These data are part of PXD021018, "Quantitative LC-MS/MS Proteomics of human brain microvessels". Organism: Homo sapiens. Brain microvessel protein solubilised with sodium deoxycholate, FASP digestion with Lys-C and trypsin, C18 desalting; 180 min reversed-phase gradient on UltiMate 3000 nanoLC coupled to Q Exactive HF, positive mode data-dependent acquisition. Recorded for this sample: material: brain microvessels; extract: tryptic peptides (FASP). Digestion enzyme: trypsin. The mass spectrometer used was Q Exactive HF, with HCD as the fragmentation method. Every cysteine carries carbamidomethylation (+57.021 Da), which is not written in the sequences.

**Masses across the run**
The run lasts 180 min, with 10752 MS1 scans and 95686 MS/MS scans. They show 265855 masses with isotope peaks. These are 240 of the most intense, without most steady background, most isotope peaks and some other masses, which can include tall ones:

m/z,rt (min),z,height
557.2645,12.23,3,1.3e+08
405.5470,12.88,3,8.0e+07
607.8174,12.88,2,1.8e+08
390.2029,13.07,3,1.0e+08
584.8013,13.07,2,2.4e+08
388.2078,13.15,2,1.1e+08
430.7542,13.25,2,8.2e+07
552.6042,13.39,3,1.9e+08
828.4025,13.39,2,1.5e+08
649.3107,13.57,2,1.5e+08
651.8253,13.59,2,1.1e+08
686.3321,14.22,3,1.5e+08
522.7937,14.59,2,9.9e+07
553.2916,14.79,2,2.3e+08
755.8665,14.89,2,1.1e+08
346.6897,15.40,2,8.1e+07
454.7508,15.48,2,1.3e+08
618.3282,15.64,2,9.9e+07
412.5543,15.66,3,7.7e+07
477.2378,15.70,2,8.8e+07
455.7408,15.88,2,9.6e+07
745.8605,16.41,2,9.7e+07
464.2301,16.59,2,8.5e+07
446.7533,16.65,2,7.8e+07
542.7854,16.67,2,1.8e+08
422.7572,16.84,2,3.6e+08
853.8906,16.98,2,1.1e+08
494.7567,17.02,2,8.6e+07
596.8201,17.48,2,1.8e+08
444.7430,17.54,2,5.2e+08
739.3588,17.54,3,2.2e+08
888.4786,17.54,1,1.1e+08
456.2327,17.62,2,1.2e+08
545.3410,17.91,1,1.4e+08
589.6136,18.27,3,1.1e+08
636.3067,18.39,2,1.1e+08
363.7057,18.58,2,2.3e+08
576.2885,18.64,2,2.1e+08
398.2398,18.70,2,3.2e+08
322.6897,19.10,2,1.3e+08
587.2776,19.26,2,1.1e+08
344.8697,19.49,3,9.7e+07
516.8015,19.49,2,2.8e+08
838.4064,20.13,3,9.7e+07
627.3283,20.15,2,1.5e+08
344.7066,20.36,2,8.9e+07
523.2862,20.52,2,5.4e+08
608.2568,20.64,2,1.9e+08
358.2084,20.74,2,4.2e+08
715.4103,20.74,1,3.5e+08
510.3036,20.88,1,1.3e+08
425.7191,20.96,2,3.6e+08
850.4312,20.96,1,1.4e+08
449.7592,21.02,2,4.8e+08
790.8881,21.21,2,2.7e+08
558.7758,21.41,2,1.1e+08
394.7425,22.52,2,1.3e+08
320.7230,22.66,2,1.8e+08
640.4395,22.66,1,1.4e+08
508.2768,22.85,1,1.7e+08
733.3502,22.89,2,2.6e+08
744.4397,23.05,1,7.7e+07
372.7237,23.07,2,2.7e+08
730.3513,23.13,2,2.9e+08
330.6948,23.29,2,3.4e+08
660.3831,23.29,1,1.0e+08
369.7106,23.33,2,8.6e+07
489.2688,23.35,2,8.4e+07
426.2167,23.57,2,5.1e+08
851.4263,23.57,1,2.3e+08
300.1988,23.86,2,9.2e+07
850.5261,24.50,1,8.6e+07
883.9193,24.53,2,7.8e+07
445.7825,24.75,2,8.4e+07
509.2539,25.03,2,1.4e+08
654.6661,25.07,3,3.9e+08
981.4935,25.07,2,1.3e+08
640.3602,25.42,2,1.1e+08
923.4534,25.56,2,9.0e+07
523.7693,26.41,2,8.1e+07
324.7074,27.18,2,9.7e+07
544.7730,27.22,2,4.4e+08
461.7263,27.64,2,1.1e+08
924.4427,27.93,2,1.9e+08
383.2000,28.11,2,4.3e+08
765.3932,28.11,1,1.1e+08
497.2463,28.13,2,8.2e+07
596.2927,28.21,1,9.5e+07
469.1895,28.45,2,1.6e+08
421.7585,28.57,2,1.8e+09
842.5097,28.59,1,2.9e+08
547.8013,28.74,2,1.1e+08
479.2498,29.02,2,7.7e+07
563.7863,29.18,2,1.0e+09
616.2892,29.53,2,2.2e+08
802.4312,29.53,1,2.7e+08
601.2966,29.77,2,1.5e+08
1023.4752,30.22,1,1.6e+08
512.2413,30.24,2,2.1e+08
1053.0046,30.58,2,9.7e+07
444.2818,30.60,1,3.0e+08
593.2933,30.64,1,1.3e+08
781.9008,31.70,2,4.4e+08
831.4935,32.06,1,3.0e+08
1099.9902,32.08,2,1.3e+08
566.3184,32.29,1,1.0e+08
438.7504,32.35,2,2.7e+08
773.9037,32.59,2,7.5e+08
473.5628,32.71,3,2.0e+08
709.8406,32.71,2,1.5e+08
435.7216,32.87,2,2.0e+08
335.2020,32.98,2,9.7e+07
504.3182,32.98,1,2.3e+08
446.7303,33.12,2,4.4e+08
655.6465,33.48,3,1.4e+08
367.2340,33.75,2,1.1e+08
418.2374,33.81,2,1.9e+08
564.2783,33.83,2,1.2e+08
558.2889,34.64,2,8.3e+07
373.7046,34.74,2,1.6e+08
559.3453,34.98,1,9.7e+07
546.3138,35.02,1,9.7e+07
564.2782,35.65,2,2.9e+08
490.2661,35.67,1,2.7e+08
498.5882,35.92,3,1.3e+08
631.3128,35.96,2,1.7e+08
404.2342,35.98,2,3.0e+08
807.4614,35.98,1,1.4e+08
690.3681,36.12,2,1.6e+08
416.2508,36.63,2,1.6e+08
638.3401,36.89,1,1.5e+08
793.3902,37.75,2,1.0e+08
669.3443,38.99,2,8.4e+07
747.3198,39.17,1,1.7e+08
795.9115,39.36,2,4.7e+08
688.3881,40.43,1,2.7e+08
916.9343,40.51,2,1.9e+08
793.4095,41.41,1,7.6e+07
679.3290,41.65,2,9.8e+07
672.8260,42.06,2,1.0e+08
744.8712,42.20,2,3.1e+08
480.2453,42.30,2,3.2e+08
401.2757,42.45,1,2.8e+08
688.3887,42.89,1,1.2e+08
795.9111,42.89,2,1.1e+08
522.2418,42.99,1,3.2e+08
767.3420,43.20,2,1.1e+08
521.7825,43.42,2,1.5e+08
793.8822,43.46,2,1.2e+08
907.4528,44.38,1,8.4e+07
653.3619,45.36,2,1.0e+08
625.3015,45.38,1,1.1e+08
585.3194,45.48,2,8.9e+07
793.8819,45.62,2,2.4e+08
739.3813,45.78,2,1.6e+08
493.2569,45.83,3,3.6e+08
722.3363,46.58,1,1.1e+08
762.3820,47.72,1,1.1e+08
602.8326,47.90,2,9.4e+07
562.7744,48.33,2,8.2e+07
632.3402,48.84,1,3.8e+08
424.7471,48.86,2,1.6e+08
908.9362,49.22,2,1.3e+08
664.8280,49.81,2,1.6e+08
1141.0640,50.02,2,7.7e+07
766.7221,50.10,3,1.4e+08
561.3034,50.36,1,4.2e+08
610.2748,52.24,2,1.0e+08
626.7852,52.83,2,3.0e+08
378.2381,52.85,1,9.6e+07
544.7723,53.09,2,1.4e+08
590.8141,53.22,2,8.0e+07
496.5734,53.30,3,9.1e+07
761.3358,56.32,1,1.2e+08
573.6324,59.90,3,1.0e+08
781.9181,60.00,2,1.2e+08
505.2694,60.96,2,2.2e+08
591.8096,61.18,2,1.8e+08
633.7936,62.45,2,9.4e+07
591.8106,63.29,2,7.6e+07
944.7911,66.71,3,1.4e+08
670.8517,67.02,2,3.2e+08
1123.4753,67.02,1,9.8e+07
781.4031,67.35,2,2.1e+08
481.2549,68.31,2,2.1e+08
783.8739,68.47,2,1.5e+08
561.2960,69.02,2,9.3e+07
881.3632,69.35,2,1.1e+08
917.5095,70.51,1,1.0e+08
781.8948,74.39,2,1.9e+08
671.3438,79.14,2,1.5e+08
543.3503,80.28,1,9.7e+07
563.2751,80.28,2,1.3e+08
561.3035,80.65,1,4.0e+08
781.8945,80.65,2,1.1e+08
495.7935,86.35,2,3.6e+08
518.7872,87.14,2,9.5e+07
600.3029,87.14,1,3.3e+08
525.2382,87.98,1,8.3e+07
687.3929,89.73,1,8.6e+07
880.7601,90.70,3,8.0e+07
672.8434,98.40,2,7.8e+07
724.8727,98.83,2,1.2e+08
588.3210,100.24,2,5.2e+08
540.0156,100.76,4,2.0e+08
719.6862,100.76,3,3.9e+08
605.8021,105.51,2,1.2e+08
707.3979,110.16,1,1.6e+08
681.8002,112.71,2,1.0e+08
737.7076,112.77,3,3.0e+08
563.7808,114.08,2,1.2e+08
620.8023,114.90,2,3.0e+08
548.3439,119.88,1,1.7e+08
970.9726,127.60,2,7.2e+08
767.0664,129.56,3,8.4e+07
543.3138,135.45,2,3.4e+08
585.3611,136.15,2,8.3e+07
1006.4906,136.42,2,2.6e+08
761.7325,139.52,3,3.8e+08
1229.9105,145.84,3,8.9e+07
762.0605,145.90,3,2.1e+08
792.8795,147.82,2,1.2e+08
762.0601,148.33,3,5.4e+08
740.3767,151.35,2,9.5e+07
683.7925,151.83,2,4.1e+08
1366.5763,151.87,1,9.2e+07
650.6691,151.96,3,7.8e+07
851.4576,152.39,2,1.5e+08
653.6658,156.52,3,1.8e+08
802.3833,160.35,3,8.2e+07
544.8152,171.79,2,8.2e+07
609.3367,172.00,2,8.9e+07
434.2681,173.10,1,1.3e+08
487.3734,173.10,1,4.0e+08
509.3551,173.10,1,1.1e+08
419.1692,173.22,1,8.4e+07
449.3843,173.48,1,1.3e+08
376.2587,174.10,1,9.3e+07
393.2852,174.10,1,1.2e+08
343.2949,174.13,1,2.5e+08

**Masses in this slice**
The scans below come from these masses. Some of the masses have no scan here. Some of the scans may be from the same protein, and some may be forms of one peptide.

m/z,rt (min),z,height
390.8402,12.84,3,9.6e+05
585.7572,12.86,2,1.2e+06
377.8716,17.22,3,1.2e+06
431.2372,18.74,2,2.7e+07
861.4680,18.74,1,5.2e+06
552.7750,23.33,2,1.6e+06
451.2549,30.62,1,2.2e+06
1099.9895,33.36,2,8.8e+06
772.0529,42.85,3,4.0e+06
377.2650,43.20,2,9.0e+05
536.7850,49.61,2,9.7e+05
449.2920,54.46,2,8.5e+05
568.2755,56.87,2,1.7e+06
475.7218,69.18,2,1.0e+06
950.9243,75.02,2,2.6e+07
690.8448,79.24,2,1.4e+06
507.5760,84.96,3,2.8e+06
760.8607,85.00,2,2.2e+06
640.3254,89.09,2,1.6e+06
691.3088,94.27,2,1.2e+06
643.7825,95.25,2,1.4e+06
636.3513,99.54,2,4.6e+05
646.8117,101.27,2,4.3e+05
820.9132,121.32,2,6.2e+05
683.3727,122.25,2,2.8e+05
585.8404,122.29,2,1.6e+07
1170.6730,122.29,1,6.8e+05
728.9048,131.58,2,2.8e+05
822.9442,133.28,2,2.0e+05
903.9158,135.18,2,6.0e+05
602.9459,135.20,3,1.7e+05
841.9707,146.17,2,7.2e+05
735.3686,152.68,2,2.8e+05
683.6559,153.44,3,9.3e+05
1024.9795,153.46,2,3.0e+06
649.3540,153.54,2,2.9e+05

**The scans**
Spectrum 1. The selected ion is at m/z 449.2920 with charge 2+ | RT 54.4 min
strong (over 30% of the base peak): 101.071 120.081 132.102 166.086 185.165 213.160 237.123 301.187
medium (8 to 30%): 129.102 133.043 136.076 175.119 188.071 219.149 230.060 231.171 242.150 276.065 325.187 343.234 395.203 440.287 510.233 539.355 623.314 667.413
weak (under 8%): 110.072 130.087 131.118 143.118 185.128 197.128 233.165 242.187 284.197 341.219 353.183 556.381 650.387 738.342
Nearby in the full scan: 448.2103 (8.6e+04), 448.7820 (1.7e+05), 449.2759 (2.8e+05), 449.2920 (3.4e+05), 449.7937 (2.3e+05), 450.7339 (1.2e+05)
Plausible peptides: {"KLTPVQVL": "99%"}
Source protein: Sorbin and SH3 domain-containing protein 1 (SORBS1, Q9BX66)
Ions assigned: 213.16: y2-H2O, 132.10: y1, 101.07: Q immonium, 539.36: b5, 231.17: y2, 667.41: b6, 343.23: b3, 440.29: b4, 242.19: b2, 341.22: y3-H2O, 650.39: b6-NH3

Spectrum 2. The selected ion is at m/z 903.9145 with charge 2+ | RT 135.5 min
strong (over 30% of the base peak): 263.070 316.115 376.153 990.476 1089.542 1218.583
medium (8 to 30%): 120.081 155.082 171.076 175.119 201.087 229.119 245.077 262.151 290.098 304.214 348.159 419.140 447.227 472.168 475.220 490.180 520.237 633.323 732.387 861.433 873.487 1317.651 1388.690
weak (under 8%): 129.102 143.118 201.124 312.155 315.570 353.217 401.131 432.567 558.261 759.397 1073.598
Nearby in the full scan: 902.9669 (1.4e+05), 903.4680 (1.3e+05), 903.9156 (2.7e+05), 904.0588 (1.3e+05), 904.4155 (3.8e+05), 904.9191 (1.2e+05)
Plausible peptides: {"SSDEAVEVEEVIEESR": "99%"}
Source protein: Caveolae-associated protein 1 (CAVIN1, Q6NZI2)
Ions assigned: 1218.58: y10, 1089.54: y9, 990.48: y8, 316.12: internal-DEA, 1317.65: y11, 490.18: b5, 175.12: y1, 732.39: y6, 520.24: y4, 245.08: internal-DE, 633.32: y5, 419.14: b4, 262.15: y2, 1388.69: y12, 861.43: y7, 229.12: internal-VE, 201.09: internal-EA, 472.17: b5-H2O, 290.10: b3, 401.13: b4-H2O, 201.12: internal-VE-CO

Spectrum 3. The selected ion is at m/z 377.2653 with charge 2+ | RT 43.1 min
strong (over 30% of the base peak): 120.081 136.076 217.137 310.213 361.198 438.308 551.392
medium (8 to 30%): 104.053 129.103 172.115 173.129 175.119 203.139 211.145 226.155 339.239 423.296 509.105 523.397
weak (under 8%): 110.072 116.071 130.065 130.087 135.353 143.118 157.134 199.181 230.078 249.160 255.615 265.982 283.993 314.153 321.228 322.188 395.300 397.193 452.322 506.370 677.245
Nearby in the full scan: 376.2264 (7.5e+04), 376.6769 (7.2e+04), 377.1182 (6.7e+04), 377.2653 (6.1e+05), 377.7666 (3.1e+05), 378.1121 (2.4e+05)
Plausible peptides: {"KPLVIIA": "80%"}
Source protein: 60 kDa heat shock protein, mitochondrial (HSPD1, P10809), if the peptide is right
Ions assigned: 551.39: b5, 310.21: internal-PLV, 438.31: b4, 339.24: b3, 211.15: b4-NH3 2+, 203.14: y2, 423.30: internal-PLVI, 226.16: b2, 523.40: a5, 321.23: b3-H2O

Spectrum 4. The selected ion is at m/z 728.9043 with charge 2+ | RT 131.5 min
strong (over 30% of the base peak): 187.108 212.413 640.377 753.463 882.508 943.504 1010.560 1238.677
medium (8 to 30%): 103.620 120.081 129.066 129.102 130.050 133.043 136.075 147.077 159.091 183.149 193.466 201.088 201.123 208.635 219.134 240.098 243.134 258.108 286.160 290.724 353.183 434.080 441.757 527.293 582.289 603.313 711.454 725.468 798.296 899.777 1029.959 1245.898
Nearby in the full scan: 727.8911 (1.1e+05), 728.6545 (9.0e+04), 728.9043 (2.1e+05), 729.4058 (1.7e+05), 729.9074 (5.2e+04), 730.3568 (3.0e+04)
Plausible peptides: {"RIQEIIEQLDVT": "99%"}
Source protein: 60 kDa heat shock protein, mitochondrial (HSPD1, P10809)
Ions assigned: 753.46: b6, 1238.68: b10, 640.38: b5, 1010.56: b8, 882.51: b7, 441.76: b7 2+, 243.13: internal-EI, 258.11: internal-QE, 219.13: y2, 725.47: a6, 527.29: b4, 201.12: y2-H2O, 240.10: internal-QE-H2O

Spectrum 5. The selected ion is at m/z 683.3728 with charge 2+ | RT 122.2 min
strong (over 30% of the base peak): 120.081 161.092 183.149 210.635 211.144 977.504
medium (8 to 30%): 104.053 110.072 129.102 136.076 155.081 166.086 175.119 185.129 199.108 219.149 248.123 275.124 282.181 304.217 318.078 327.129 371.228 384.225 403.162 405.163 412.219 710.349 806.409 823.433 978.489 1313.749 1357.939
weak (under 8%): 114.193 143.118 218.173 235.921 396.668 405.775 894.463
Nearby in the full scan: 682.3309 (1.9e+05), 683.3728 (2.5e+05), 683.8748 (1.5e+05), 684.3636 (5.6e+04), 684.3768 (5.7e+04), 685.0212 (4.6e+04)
Plausible peptides: {"LGVNPDNIATPIAA": "90%"}
Source protein: Solute carrier family 41 member 3 (SLC41A3, Q96GZ6)
Ions assigned: 161.09: y2, 977.50: b10-H2O, 282.18: internal-PIA, 384.23: b4, 371.23: y4, 806.41: b8-NH3, 710.35: b7, 823.43: b8, 978.49: b10-NH3, 327.13: internal-NPD, 894.46: b9, 143.12: a2

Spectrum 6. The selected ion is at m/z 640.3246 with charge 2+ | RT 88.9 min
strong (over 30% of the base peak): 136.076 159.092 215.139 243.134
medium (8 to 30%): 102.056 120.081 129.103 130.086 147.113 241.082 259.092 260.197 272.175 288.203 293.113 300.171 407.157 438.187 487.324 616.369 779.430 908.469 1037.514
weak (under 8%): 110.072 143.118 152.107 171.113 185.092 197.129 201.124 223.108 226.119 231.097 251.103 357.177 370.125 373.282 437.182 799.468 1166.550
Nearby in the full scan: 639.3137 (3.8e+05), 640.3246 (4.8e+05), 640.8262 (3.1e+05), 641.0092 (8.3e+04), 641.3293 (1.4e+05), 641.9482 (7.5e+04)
Plausible peptides: {"LEEEYENLLK": "99%"}
Source protein: Desmoplakin (DSP, P15924)
Ions assigned: 215.14: a2, 243.13: b2, 136.08: Y immonium, 1037.51: y8, 102.06: E immonium, 147.11: y1, 779.43: y6, 241.08: internal-EE-H2O, 130.09: y1-NH3, 616.37: y5, 129.10: y1-H2O, 487.32: y4, 407.16: internal-YEN, 908.47: y7, 259.09: internal-EE, 260.20: y2, 293.11: internal-EY, 300.17: y5-NH3 2+, 1166.55: y9, 373.28: y3, 231.10: internal-EE-CO, 357.18: internal-ENL

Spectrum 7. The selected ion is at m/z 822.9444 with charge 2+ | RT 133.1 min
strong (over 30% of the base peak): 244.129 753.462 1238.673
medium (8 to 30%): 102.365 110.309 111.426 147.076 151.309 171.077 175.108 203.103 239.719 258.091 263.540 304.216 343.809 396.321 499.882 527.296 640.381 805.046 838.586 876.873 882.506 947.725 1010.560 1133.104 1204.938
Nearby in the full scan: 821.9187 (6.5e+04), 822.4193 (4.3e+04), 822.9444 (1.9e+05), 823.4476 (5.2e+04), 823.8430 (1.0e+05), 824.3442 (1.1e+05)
Compared with scan 4, this peptide measures about 188.08 Da heavier. Shared peaks include scan 4's b4, b5, b6, b7, b8 and b10.
Plausible peptides: {"RIQEIIEQLDVTTS": "90%"}
Source protein: 60 kDa heat shock protein, mitochondrial (HSPD1, P10809)
Ions assigned: 1238.67: b10, 753.46: b6, 1010.56: b8, 640.38: b5, 882.51: b7, 527.30: b4

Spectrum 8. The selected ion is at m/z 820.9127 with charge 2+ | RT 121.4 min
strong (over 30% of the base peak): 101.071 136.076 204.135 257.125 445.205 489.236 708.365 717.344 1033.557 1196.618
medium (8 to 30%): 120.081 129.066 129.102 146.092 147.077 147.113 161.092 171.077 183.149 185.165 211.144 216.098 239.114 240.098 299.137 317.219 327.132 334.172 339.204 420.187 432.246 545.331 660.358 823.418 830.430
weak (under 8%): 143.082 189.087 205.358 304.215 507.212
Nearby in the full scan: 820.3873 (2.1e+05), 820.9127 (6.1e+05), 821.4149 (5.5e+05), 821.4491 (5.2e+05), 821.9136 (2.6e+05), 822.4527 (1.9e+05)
Plausible peptides: {"TSQQYPLYDLDLGK": "99%"}
Source protein: Desmoplakin (DSP, P15924)
Ions assigned: 1033.56: y9, 101.07: Q immonium, 136.08: Y immonium, 257.13: internal-QQ, 717.34: internal-PLYDLD, 489.24: internal-PLYD, 1196.62: y10, 204.14: y2, 445.21: b4, 823.42: y7, 432.25: y4, 545.33: y5, 299.14: b3-H2O, 317.22: y3, 216.10: internal-SQ, 660.36: y6, 183.15: internal-PL-CO, 171.08: b2-H2O, 211.14: internal-PL, 129.10: y1-H2O, 147.11: y1, 161.09: a2, 420.19: internal-QQY, 189.09: b2, 507.21: internal-YDLD

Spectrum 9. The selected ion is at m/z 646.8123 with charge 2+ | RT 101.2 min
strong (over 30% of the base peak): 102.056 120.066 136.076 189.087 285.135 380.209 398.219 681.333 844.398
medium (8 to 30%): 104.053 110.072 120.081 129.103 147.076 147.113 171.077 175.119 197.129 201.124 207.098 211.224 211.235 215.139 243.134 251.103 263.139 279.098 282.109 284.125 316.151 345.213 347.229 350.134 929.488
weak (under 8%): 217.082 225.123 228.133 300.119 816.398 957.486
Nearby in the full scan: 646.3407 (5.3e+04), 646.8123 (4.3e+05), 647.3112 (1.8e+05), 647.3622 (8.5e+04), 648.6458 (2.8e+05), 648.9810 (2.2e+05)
Plausible peptides: {"HFIPADYLEST": "99%"}
Source protein: Sorbin and SH3 domain-containing protein 1 (SORBS1, Q9BX66)
Ions assigned: 136.08: Y immonium, 844.40: b7, 380.21: b3-H2O, 681.33: b6, 102.06: y1-H2O, 189.09: y2-H2O, 398.22: b3, 285.14: b2, 120.07: y1, 207.10: y2, 279.10: internal-DY, 120.08: F immonium, 243.13: internal-LE, 284.13: internal-PAD, 350.13: internal-ADY, 251.10: internal-DY-CO, 110.07: H immonium, 215.14: internal-LE-CO, 929.49: a8, 957.49: b8, 217.08: internal-ES, 225.12: internal-LE-H2O

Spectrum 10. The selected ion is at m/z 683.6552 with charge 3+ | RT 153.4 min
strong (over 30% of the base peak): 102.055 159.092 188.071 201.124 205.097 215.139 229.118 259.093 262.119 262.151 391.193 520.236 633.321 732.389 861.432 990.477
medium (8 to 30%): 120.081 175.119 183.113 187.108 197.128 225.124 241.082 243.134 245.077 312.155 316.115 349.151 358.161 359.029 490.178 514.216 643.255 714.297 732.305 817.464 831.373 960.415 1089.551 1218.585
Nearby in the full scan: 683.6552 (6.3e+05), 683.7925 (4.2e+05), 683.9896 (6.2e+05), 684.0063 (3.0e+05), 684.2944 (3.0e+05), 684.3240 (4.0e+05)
Against scan 2, this peptide measures about 242.13 Da heavier. The peaks in common include scan 2's y2, y4, y5, y6, y7, y8, y9 and y10. Moved by the same mass: scan 2's b5 to 732.31 (b7 here).
Plausible peptides: {"ELSSDEAVEVEEVIEESR": "99%"}
Source protein: Caveolae-associated protein 1 (CAVIN1, Q6NZI2)
Ions assigned: 633.32: y5, 520.24: y4, 102.06: a1, 861.43: y7, 262.15: y2, 732.39: y6, 215.14: a2, 229.12: internal-VE, 990.48: y8, 391.19: y3, 201.12: internal-LS, 259.09: internal-EE, 243.13: b2, 175.12: y1, 714.30: b7-H2O, 312.16: b3-H2O, 316.12: internal-DEA, 245.08: internal-DE, 960.42: b9, 643.26: b6-H2O, 1089.55: y9, 183.11: internal-LS-H2O, 241.08: internal-EE-H2O, 831.37: b8, 358.16: internal-EVE, 732.31: b7, 225.12: b2-H2O, 514.22: b5-H2O, 1218.59: y10

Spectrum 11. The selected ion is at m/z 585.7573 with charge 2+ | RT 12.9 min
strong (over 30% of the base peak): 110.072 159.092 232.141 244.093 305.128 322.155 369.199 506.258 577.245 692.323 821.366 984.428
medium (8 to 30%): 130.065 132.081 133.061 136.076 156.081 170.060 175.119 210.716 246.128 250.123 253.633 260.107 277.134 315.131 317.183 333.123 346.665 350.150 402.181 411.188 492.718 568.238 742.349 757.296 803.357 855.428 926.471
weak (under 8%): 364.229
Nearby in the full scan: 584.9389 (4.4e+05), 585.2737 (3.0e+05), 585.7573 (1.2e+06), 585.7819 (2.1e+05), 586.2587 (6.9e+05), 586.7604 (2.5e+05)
Plausible peptides: {"WYEGEHHGR": "99%"}
Source protein: Sorbin and SH3 domain-containing protein 1 (SORBS1, Q9BX66) (or a close relative)
Ions assigned: 159.09: W immonium, 821.37: y7, 322.16: a2, 692.32: y6, 369.20: y3, 577.25: p-NH3 2+, 506.26: y4, 984.43: y8, 110.07: H immonium, 232.14: y2, 175.12: y1, 492.72: y8 2+, 136.08: Y immonium, 402.18: y7-H2O 2+, 803.36: y7-H2O, 253.63: y4 2+, 411.19: y7 2+, 350.15: b2, 346.67: y6 2+

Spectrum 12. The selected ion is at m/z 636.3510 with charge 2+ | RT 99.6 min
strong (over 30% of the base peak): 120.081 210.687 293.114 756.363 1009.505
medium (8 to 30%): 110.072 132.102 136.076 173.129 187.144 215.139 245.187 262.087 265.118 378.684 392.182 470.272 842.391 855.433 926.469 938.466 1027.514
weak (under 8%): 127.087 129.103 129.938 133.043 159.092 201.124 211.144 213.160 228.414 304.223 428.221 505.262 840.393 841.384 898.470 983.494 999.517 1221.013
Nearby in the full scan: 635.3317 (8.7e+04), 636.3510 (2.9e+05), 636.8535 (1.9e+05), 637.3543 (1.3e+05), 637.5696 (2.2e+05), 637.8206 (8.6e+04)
Plausible peptides: {"RDVVGNDVATIL": "99%"}
Source protein: Actin-binding protein WASF2 (WASF2, Q9Y6W5)
Ions assigned: 756.36: b7, 1009.51: b10-H2O, 855.43: b8, 187.14: internal-TI-CO, 245.19: y2, 926.47: b9, 1027.51: b10, 215.14: internal-TI, 378.68: b7 2+, 470.27: b4, 132.10: y1, 428.22: b8 2+, 898.47: a9, 999.52: a10, 505.26: b10-H2O 2+

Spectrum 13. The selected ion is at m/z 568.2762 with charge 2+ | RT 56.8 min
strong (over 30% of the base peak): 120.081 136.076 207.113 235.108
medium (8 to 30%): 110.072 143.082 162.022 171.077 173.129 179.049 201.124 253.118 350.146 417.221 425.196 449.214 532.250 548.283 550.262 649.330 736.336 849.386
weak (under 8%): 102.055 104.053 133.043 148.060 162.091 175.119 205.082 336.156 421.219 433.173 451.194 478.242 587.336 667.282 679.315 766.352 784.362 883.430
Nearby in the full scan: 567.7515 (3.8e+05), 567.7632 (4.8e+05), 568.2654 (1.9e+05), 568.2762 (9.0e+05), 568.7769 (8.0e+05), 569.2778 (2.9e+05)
Plausible peptides: {"SFTPDHVVYA": "45%"}
Source protein: Caveolae-associated protein 1 (CAVIN1, Q6NZI2), if the peptide is right
Ions assigned: 207.11: a2, 136.08: Y immonium, 235.11: b2, 120.08: F immonium, 253.12: y2, 110.07: H immonium, 449.21: internal-PDHV, 350.15: internal-PDH, 548.28: internal-PDHVV, 667.28: b6-H2O, 784.36: b7, 451.19: internal-TPDH, 766.35: b7-H2O, 883.43: b8, 336.16: b3

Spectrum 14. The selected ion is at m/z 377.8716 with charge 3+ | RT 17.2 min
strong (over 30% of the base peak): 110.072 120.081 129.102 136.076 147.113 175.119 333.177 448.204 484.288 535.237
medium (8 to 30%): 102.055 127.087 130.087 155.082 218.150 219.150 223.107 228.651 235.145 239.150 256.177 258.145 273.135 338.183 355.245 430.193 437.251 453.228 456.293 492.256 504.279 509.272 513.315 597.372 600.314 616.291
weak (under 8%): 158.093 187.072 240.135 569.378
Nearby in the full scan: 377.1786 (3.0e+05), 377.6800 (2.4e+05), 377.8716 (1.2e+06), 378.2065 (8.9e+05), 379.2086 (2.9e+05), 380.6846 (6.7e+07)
Plausible peptides: {"RDLVLSGDLGS": "45%"}
Source protein: Plexin-B2 (PLXNB2, O15031), if the peptide is right
Ions assigned: 484.29: b4, 448.20: y5, 535.24: y6, 456.29: a4, 597.37: b5, 258.15: y3-H2O, 430.19: y5-H2O, 569.38: a5

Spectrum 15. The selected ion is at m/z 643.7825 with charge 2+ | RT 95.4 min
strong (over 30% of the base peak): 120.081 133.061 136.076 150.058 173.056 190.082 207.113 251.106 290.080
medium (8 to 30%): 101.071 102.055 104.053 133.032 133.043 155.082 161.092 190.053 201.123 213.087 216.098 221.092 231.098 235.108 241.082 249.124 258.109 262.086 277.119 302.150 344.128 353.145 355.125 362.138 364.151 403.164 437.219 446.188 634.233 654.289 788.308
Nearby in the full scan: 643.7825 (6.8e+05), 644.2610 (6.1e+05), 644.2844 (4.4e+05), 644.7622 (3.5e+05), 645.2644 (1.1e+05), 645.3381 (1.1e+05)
Plausible peptides: {"TSQENISFETM": "80%"}
Source protein: Acid ceramidase (ASAH1, Q13510), if the peptide is right
Ions assigned: 150.06: y1, 120.08: F immonium, 251.11: y2, 102.06: E immonium, 101.07: Q immonium, 104.05: M immonium, 362.14: y3-H2O, 161.09: a2, 364.15: internal-SFE, 446.19: b4

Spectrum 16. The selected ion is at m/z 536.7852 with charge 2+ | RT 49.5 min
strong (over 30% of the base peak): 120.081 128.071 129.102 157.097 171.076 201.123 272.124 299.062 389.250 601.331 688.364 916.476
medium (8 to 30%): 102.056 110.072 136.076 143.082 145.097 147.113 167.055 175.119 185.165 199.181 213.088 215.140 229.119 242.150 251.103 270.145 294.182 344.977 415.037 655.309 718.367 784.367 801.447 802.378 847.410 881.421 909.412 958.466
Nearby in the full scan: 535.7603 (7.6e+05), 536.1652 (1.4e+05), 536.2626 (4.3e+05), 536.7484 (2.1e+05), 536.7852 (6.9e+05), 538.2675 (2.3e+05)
Plausible peptides: {"GVDLSPDITR": "99%"}
Source protein: EPM2A-interacting protein 1 (EPM2AIP1, Q7L775)
Ions assigned: 129.10: a2, 601.33: y5, 688.36: y6, 272.12: b3, 916.48: y8, 157.10: b2, 389.25: y3, 175.12: y1, 801.45: y7

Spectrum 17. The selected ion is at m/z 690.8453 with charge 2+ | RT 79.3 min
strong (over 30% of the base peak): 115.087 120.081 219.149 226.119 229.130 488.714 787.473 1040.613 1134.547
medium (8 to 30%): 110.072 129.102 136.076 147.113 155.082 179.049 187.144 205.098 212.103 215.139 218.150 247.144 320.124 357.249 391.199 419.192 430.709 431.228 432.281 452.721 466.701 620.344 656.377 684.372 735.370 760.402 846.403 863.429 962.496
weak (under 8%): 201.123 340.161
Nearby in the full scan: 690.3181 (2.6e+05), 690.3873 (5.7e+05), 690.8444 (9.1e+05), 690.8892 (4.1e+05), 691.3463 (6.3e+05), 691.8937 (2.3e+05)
Plausible peptides: {"VFGDVQDGMTIAK": "99%"}
Source protein: Aldehyde dehydrogenase, mitochondrial (ALDH2, P05091)
Ions assigned: 120.08: F immonium, 219.15: a2, 1134.55: y11, 320.12: internal-FGD, 620.34: y6, 247.14: b2, 129.10: y1-H2O, 215.14: internal-TI, 419.19: b4, 218.15: y2, 735.37: y7, 147.11: y1, 962.50: y9, 846.40: y8-NH3, 205.10: internal-FG, 187.14: internal-TI-CO, 863.43: y8, 391.20: a4, 432.28: y4, 201.12: y2-NH3

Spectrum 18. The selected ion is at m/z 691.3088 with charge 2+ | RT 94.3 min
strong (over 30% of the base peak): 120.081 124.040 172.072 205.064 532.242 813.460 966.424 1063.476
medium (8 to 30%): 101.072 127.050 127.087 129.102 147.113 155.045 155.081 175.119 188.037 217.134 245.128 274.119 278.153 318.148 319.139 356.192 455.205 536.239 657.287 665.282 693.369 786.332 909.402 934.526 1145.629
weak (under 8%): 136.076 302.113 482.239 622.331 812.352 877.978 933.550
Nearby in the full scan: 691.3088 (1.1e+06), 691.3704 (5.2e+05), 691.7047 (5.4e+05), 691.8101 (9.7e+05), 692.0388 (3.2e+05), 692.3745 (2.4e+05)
Plausible peptides: {"GNFPGPFEEEMK": "99%"}
Source protein: Acid ceramidase (ASAH1, Q13510)
Ions assigned: 120.08: F immonium, 172.07: b2, 1063.48: y9, 966.42: y8, 532.24: y9 2+, 909.40: y7, 155.05: b2-NH3, 455.21: y7 2+, 278.15: y2, 155.08: internal-PG, 147.11: y1, 536.24: y4, 665.28: y5, 129.10: y1-H2O, 127.09: internal-PG-CO, 245.13: internal-FP, 319.14: b3, 217.13: internal-FP-CO, 657.29: internal-PGPFEE, 812.35: y6, 302.11: b3-NH3

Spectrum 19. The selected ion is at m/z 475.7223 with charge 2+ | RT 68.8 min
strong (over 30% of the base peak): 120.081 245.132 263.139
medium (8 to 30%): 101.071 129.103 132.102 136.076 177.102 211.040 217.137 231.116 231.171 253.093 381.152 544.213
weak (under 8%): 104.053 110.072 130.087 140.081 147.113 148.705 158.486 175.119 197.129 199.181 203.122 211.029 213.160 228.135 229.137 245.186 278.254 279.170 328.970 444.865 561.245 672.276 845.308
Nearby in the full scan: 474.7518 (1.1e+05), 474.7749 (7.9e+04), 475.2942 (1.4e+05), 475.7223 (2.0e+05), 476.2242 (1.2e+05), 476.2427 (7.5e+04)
Plausible peptides: {"DHQYQFL": "95%"}
Source protein: Transcription intermediary factor 1-beta (TRIM28, Q13263)
Ions assigned: 120.08: F immonium, 253.09: b2, 381.15: b3, 132.10: y1, 136.08: Y immonium, 101.07: Q immonium, 544.21: b4, 279.17: y2, 110.07: H immonium, 672.28: b5

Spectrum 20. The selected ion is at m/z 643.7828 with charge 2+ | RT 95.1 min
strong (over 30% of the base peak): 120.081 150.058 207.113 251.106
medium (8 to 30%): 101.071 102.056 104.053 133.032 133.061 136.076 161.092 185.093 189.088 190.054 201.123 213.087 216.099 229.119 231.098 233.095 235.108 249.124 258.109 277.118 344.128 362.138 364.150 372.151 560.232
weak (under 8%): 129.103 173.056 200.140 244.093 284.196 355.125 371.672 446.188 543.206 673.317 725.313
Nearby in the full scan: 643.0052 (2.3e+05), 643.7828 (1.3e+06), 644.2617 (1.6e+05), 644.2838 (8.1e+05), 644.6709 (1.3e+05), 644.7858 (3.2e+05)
Plausible peptides: {"TSQENISFETM": "99%"}
Source protein: Acid ceramidase (ASAH1, Q13510)
Ions assigned: 150.06: y1, 251.11: y2, 120.08: F immonium, 207.11: internal-SF-CO, 235.11: internal-SF, 101.07: Q immonium, 104.05: M immonium, 102.06: E immonium, 201.12: internal-IS, 233.10: y2-H2O, 277.12: internal-FE, 364.15: internal-SFE, 258.11: internal-QE, 372.15: internal-QEN, 213.09: internal-ET-H2O, 216.10: internal-SQ, 362.14: y3-H2O, 231.10: internal-ET, 161.09: a2, 560.23: b5, 249.12: internal-FE-CO, 189.09: b2, 446.19: b4, 244.09: internal-EN, 673.32: b6, 543.21: b5-NH3

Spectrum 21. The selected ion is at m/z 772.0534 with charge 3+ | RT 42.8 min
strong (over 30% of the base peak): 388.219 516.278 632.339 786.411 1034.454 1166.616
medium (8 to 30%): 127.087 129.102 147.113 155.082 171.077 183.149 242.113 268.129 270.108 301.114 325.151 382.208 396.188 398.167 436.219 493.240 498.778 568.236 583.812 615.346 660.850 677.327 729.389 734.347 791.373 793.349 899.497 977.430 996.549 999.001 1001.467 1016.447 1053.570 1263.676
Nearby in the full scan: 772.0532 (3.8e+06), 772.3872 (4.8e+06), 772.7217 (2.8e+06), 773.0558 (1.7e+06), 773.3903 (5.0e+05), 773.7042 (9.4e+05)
Plausible peptides: {"GDAGAPGPQGPSGAPGPQGPTGVTGPK via the M+2 peak": "15%", "PADSQDVHELVLSKEDFEKK": "15%"}
More than one sequence is compatible with the scan.
Source protein: Collagen alpha-1(II) chain (COL2A1, P02458), if the peptide is right
Ions assigned, assuming the first: 632.34: y14 2+, 301.11: b4, 147.11: y1, 129.10: y1-H2O, 660.85: y15 2+, 1263.68: y14

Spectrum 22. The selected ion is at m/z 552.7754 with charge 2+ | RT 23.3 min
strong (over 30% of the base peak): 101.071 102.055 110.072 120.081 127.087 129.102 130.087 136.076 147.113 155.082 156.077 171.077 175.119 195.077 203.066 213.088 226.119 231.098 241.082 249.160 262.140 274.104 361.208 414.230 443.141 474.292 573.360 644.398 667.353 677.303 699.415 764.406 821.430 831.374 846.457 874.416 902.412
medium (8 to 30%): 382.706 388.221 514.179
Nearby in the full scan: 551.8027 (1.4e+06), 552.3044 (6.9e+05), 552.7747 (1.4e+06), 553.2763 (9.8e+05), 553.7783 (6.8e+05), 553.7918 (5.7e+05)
Plausible peptides: {"EESDAVLVDK": "99%"}
Source protein: Caveolae-associated protein 1 (CAVIN1, Q6NZI2)
Ions assigned: 129.10: y1-H2O, 262.14: y2, 147.11: y1, 474.29: y4, 231.10: a2, 130.09: y1-NH3, 361.21: y3, 241.08: b2-H2O, 443.14: b4-H2O, 644.40: y6, 274.10: internal-SDA, 846.46: y8, 102.06: a1, 573.36: y5, 514.18: b5-H2O

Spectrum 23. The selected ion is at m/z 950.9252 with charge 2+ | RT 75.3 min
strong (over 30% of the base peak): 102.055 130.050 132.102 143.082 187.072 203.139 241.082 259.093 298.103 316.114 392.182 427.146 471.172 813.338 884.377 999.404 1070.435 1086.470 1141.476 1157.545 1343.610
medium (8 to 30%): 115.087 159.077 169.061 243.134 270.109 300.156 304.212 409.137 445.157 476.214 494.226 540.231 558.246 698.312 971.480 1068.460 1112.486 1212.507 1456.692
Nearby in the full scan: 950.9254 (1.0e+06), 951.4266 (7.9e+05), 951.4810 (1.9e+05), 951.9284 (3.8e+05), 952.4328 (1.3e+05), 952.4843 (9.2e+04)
Plausible peptides: {"EGEELGEGERPEEDAAAL": "99%"}
Source protein: Caveolae-associated protein 1 (CAVIN1, Q6NZI2)
Ions assigned: 1343.61: y13, 187.07: b2, 427.15: b4-H2O, 298.10: b3-H2O, 316.11: b3, 241.08: internal-EE-H2O, 102.06: a1, 143.08: internal-AA, 203.14: y2, 1157.55: y11, 132.10: y1, 259.09: internal-EE, 471.17: internal-PEED, 1086.47: b10, 169.06: b2-H2O, 115.09: internal-AA-CO, 445.16: b4, 1456.69: y14, 243.13: internal-EL, 1068.46: b10-H2O, 540.23: b5-H2O, 159.08: a2, 558.25: b5, 300.16: internal-ELG, 971.48: y9

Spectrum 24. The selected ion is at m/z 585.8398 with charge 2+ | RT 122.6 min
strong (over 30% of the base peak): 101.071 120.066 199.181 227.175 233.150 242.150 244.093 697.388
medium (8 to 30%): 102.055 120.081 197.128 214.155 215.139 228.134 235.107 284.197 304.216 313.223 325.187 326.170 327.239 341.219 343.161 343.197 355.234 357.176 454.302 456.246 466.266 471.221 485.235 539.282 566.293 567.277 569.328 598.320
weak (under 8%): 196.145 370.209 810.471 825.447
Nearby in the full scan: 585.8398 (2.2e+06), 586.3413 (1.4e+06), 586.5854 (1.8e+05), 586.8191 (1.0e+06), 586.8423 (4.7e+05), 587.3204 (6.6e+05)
Plausible peptides: {"IIGAVDQIQLT": "99%"}
Source protein: Caveolae-associated protein 1 (CAVIN1, Q6NZI2)
Ions assigned: 199.18: a2, 120.07: y1, 227.18: b2, 244.09: internal-DQ, 233.15: y2, 697.39: b7, 242.15: internal-QI, 101.07: Q immonium, 343.16: internal-VDQ, 355.23: b4, 341.22: internal-IGAV, 284.20: b3, 357.18: internal-DQI, 215.14: y2-H2O, 343.20: y3-H2O, 214.16: internal-QI-CO, 456.25: internal-VDQI, 485.24: internal-DQIQ, 228.13: internal-GAV, 454.30: b5, 327.24: a4, 569.33: b6, 102.06: y1-H2O, 810.47: b8, 370.21: internal-QIQ

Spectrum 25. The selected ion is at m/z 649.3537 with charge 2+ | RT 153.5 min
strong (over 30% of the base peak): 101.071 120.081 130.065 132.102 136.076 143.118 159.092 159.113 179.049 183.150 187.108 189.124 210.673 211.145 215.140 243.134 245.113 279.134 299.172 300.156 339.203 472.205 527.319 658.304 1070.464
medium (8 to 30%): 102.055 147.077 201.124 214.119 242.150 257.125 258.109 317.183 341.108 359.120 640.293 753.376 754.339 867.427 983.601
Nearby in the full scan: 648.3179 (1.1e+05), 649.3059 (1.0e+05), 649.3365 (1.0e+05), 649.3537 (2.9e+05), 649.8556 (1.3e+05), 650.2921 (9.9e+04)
Plausible peptides: {"SVLEGGDIPLQGL": "99%"}
Source protein: Sorbin and SH3 domain-containing protein 1 (SORBS1, Q9BX66)
Ions assigned: 187.11: b2, 132.10: y1, 159.11: a2, 299.17: y3-H2O, 189.12: y2, 339.20: internal-PLQ, 527.32: y5, 101.07: Q immonium, 300.16: y3-NH3, 658.30: b7, 317.18: y3, 359.12: internal-EGGD, 640.29: b7-H2O, 753.38: b8-H2O, 102.06: E immonium

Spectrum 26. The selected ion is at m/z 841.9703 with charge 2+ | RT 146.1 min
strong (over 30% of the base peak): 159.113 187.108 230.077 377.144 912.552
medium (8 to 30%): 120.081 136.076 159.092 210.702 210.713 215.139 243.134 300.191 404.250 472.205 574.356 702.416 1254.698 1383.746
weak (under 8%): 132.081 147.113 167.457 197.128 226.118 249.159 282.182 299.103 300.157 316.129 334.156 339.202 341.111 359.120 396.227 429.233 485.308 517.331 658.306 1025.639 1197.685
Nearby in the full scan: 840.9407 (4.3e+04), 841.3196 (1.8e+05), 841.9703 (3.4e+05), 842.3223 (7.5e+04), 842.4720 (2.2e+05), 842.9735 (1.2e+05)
Compared with scan 25, the neutral mass is about 385.23 Da heavier. The peaks in common include scan 25's b2 and b7. Shifted by that mass: that scan's y1 to 517.33 (y5 here), y2 to 574.36 (y6 here), y3 to 702.42 (y7 here), y5 to 912.55 (y9 here).
Plausible peptides: {"SVLEGGDIPLQGLSGLK": "99%"}
Source protein: Sorbin and SH3 domain-containing protein 1 (SORBS1, Q9BX66)
Ions assigned: 230.08: internal-GGD, 912.55: y9, 187.11: b2, 159.11: a2, 300.19: b3, 574.36: y6, 243.13: internal-LE, 1254.70: y13, 215.14: internal-LE-CO, 404.25: y4, 1383.75: y14, 702.42: y7, 339.20: internal-PLQ, 359.12: internal-EGGD, 1025.64: y10, 658.31: b7, 396.23: internal-PLQG, 147.11: y1, 282.18: b3-H2O, 1197.69: y12, 429.23: b4, 300.16: internal-LEG, 517.33: y5

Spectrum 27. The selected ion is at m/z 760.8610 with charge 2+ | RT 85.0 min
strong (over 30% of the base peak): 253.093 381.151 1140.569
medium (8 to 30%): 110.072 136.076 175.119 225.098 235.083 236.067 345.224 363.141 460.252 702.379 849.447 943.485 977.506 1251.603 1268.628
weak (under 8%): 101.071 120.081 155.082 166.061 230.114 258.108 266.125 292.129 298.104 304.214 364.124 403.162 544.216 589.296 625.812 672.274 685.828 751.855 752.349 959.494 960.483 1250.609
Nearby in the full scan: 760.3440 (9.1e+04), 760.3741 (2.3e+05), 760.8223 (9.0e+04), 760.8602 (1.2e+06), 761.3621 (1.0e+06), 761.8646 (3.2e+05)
Against scan 19, the neutral mass is about 570.28 Da heavier. Shared peaks include that scan's b2, b3, b4 and b5. Shifted by that mass: scan 19's y1 to 702.38 (y6 here), y2 to 849.45 (y7 here).
Plausible peptides: {"DHQYQFLEDAVR": "99%"}
Source protein: Transcription intermediary factor 1-beta (TRIM28, Q13263)
Ions assigned: 253.09: b2, 1140.57: y9, 381.15: b3, 345.22: y3, 1268.63: y10, 175.12: y1, 849.45: y7, 110.07: H immonium, 225.10: a2, 977.51: y8, 136.08: Y immonium, 363.14: b3-H2O, 1251.60: y10-NH3, 235.08: b2-H2O, 460.25: y4, 702.38: y6, 960.48: y8-NH3, 364.12: b3-NH3, 589.30: y5, 544.22: b4, 101.07: Q immonium, 672.27: b5, 266.13: internal-HQ, 752.35: p-NH3 2+, 120.08: F immonium, 1250.61: y10-H2O, 959.49: y8-H2O, 625.81: y10-H2O 2+, 751.86: p-H2O 2+, 292.13: internal-QY

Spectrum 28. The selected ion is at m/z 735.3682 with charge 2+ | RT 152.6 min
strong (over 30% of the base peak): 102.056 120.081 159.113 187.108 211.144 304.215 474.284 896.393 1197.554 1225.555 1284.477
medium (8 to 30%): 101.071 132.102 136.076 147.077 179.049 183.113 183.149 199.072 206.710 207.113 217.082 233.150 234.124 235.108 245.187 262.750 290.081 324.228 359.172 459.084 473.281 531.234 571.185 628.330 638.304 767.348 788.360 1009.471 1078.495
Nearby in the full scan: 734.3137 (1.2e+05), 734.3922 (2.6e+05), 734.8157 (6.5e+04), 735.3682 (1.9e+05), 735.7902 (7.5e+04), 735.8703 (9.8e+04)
Plausible peptides: {"RGYFNEELSEIL": "99%"}
Source protein: Desmoplakin (DSP, P15924)
Ions assigned: 1225.56: b10, 896.39: b7, 120.08: F immonium, 102.06: E immonium, 1197.55: a10, 1078.50: b9-H2O, 245.19: y2, 132.10: y1, 136.08: Y immonium, 1009.47: b8, 767.35: b6, 638.30: b5

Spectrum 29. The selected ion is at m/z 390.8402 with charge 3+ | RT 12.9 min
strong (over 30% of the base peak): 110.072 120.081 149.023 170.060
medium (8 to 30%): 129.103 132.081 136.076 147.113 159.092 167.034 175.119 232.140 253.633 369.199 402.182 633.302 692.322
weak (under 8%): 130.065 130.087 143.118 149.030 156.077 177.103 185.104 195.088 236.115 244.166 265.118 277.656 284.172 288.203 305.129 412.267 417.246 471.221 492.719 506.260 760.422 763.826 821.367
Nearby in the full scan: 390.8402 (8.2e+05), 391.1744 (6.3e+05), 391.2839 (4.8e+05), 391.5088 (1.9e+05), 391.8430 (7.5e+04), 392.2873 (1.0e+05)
Same neutral mass as scan 11, at another charge and at about the same time. The peaks in common include scan 11's y1, y2, y3, y4, y4 2+, y6, y7 and y8 2+.
Plausible peptides: {"WYEGEHHGR": "99%"}
Source protein: Sorbin and SH3 domain-containing protein 1 (SORBS1, Q9BX66) (or a close relative)
Ions assigned: 110.07: H immonium, 136.08: Y immonium, 159.09: W immonium, 369.20: y3, 175.12: y1, 232.14: y2, 692.32: y6, 253.63: y4 2+, 402.18: y7-H2O 2+, 506.26: y4, 821.37: y7, 492.72: y8 2+, 185.10: y3 2+

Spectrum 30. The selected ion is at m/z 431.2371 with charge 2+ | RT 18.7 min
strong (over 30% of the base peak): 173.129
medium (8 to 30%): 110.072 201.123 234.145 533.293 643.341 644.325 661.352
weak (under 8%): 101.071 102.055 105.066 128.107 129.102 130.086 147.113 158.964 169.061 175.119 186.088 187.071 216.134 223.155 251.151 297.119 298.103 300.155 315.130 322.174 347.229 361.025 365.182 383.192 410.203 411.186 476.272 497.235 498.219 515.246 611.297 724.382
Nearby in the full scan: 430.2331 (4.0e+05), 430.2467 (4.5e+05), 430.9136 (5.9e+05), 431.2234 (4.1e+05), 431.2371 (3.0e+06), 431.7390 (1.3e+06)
Plausible peptides: {"SIQGELSK": "99%"}
Source protein: Caveolae-associated protein 1 (CAVIN1, Q6NZI2)
Ions assigned: 173.13: a2, 644.33: y6-NH3, 234.15: y2, 661.35: y6, 533.29: y5, 201.12: b2, 643.34: y6-H2O, 347.23: y3, 101.07: Q immonium, 315.13: internal-QGE, 129.10: y1-H2O, 147.11: y1, 322.17: y6-H2O 2+, 216.13: y2-H2O, 130.09: y1-NH3, 297.12: internal-QGE-H2O, 186.09: internal-QG, 515.25: b5, 498.22: b5-NH3, 187.07: internal-GE, 497.24: b5-H2O, 300.16: internal-GEL, 102.06: E immonium, 476.27: y4, 169.06: internal-GE-H2O

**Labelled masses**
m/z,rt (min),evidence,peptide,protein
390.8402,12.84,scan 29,WYEGEHHGR,SORBS1 (or a close relative)
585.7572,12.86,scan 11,WYEGEHHGR,SORBS1 (or a close relative)
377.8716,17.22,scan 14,RDLVLSGDLGS (only a guess),"PLXNB2, if the peptide is right"
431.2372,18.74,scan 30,SIQGELSK,CAVIN1
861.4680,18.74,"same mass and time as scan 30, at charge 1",SIQGELSK,CAVIN1
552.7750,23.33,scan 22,EESDAVLVDK,CAVIN1
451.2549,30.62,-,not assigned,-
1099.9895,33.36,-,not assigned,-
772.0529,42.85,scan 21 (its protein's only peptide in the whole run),GDAGAPGPQGPSGAPGPQGPTGVTGPK via the M+2 peak (only a guess),"COL2A1, if the peptide is right (rests on one peptide)"
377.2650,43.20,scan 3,KPLVIIA (uncertain),"HSPD1, if the peptide is right"
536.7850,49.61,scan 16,GVDLSPDITR,EPM2AIP1
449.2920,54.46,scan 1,KLTPVQVL,SORBS1
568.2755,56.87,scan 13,SFTPDHVVYA (only a guess),"CAVIN1, if the peptide is right"
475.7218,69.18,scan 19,DHQYQFL,TRIM28
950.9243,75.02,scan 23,EGEELGEGERPEEDAAAL,CAVIN1
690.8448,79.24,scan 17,VFGDVQDGMTIAK,ALDH2
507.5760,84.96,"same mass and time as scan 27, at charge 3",DHQYQFLEDAVR,TRIM28
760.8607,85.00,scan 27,DHQYQFLEDAVR,TRIM28
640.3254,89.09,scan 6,LEEEYENLLK,DSP
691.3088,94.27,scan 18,GNFPGPFEEEMK,ASAH1
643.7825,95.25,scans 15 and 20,TSQENISFETM,ASAH1
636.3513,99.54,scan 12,RDVVGNDVATIL,WASF2
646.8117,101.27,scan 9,HFIPADYLEST,SORBS1
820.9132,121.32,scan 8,TSQQYPLYDLDLGK,DSP
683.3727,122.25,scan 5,LGVNPDNIATPIAA,SLC41A3
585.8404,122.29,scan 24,IIGAVDQIQLT,CAVIN1
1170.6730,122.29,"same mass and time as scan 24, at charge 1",IIGAVDQIQLT,CAVIN1
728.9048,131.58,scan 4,RIQEIIEQLDVT,HSPD1
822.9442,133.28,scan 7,RIQEIIEQLDVTTS,HSPD1
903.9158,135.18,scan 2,SSDEAVEVEEVIEESR,CAVIN1
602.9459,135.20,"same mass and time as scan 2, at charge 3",SSDEAVEVEEVIEESR,CAVIN1
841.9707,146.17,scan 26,SVLEGGDIPLQGLSGLK,SORBS1
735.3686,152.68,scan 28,RGYFNEELSEIL,DSP
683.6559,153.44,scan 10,ELSSDEAVEVEEVIEESR,CAVIN1
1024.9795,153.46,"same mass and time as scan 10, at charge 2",ELSSDEAVEVEEVIEESR,CAVIN1
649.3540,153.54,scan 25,SVLEGGDIPLQGL,SORBS1

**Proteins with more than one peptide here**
- Scans 1, 9, 11, 25, 26 and 29: 5 peptides of Sorbin and SH3 domain-containing protein 1 (SORBS1, Q9BX66). These scans cover residues 684-700, 716-726, 830-838 and 860-867 of its 1292 residues. 1 of the peptides could also come from a close relative.
- Scans 2, 10, 22, 23, 24 and 30: 6 peptides of Caveolae-associated protein 1 (CAVIN1, Q6NZI2). These scans cover residues 61-71, 88-95, 182-217 and 377-386 of its 390 residues. Scan 13 may belong here too.
- Scans 4 and 7: 2 peptides of 60 kDa heat shock protein, mitochondrial (HSPD1, P10809). These scans cover residues 370-383 of its 573 residues. Scan 3 may belong here too.
- Scans 6, 8 and 28: 3 peptides of Desmoplakin (DSP, P15924). These scans cover residues 251-260, 842-855 and 2394-2405 of its 2871 residues.
- Scans 18 and 20: 2 peptides of Acid ceramidase (ASAH1, Q13510). These scans cover residues 106-117 and 344-354 of its 395 residues. Scan 15 may belong here too.
- Scans 19 and 27: 2 peptides of Transcription intermediary factor 1-beta (TRIM28, Q13263). These scans cover residues 239-250 of its 835 residues.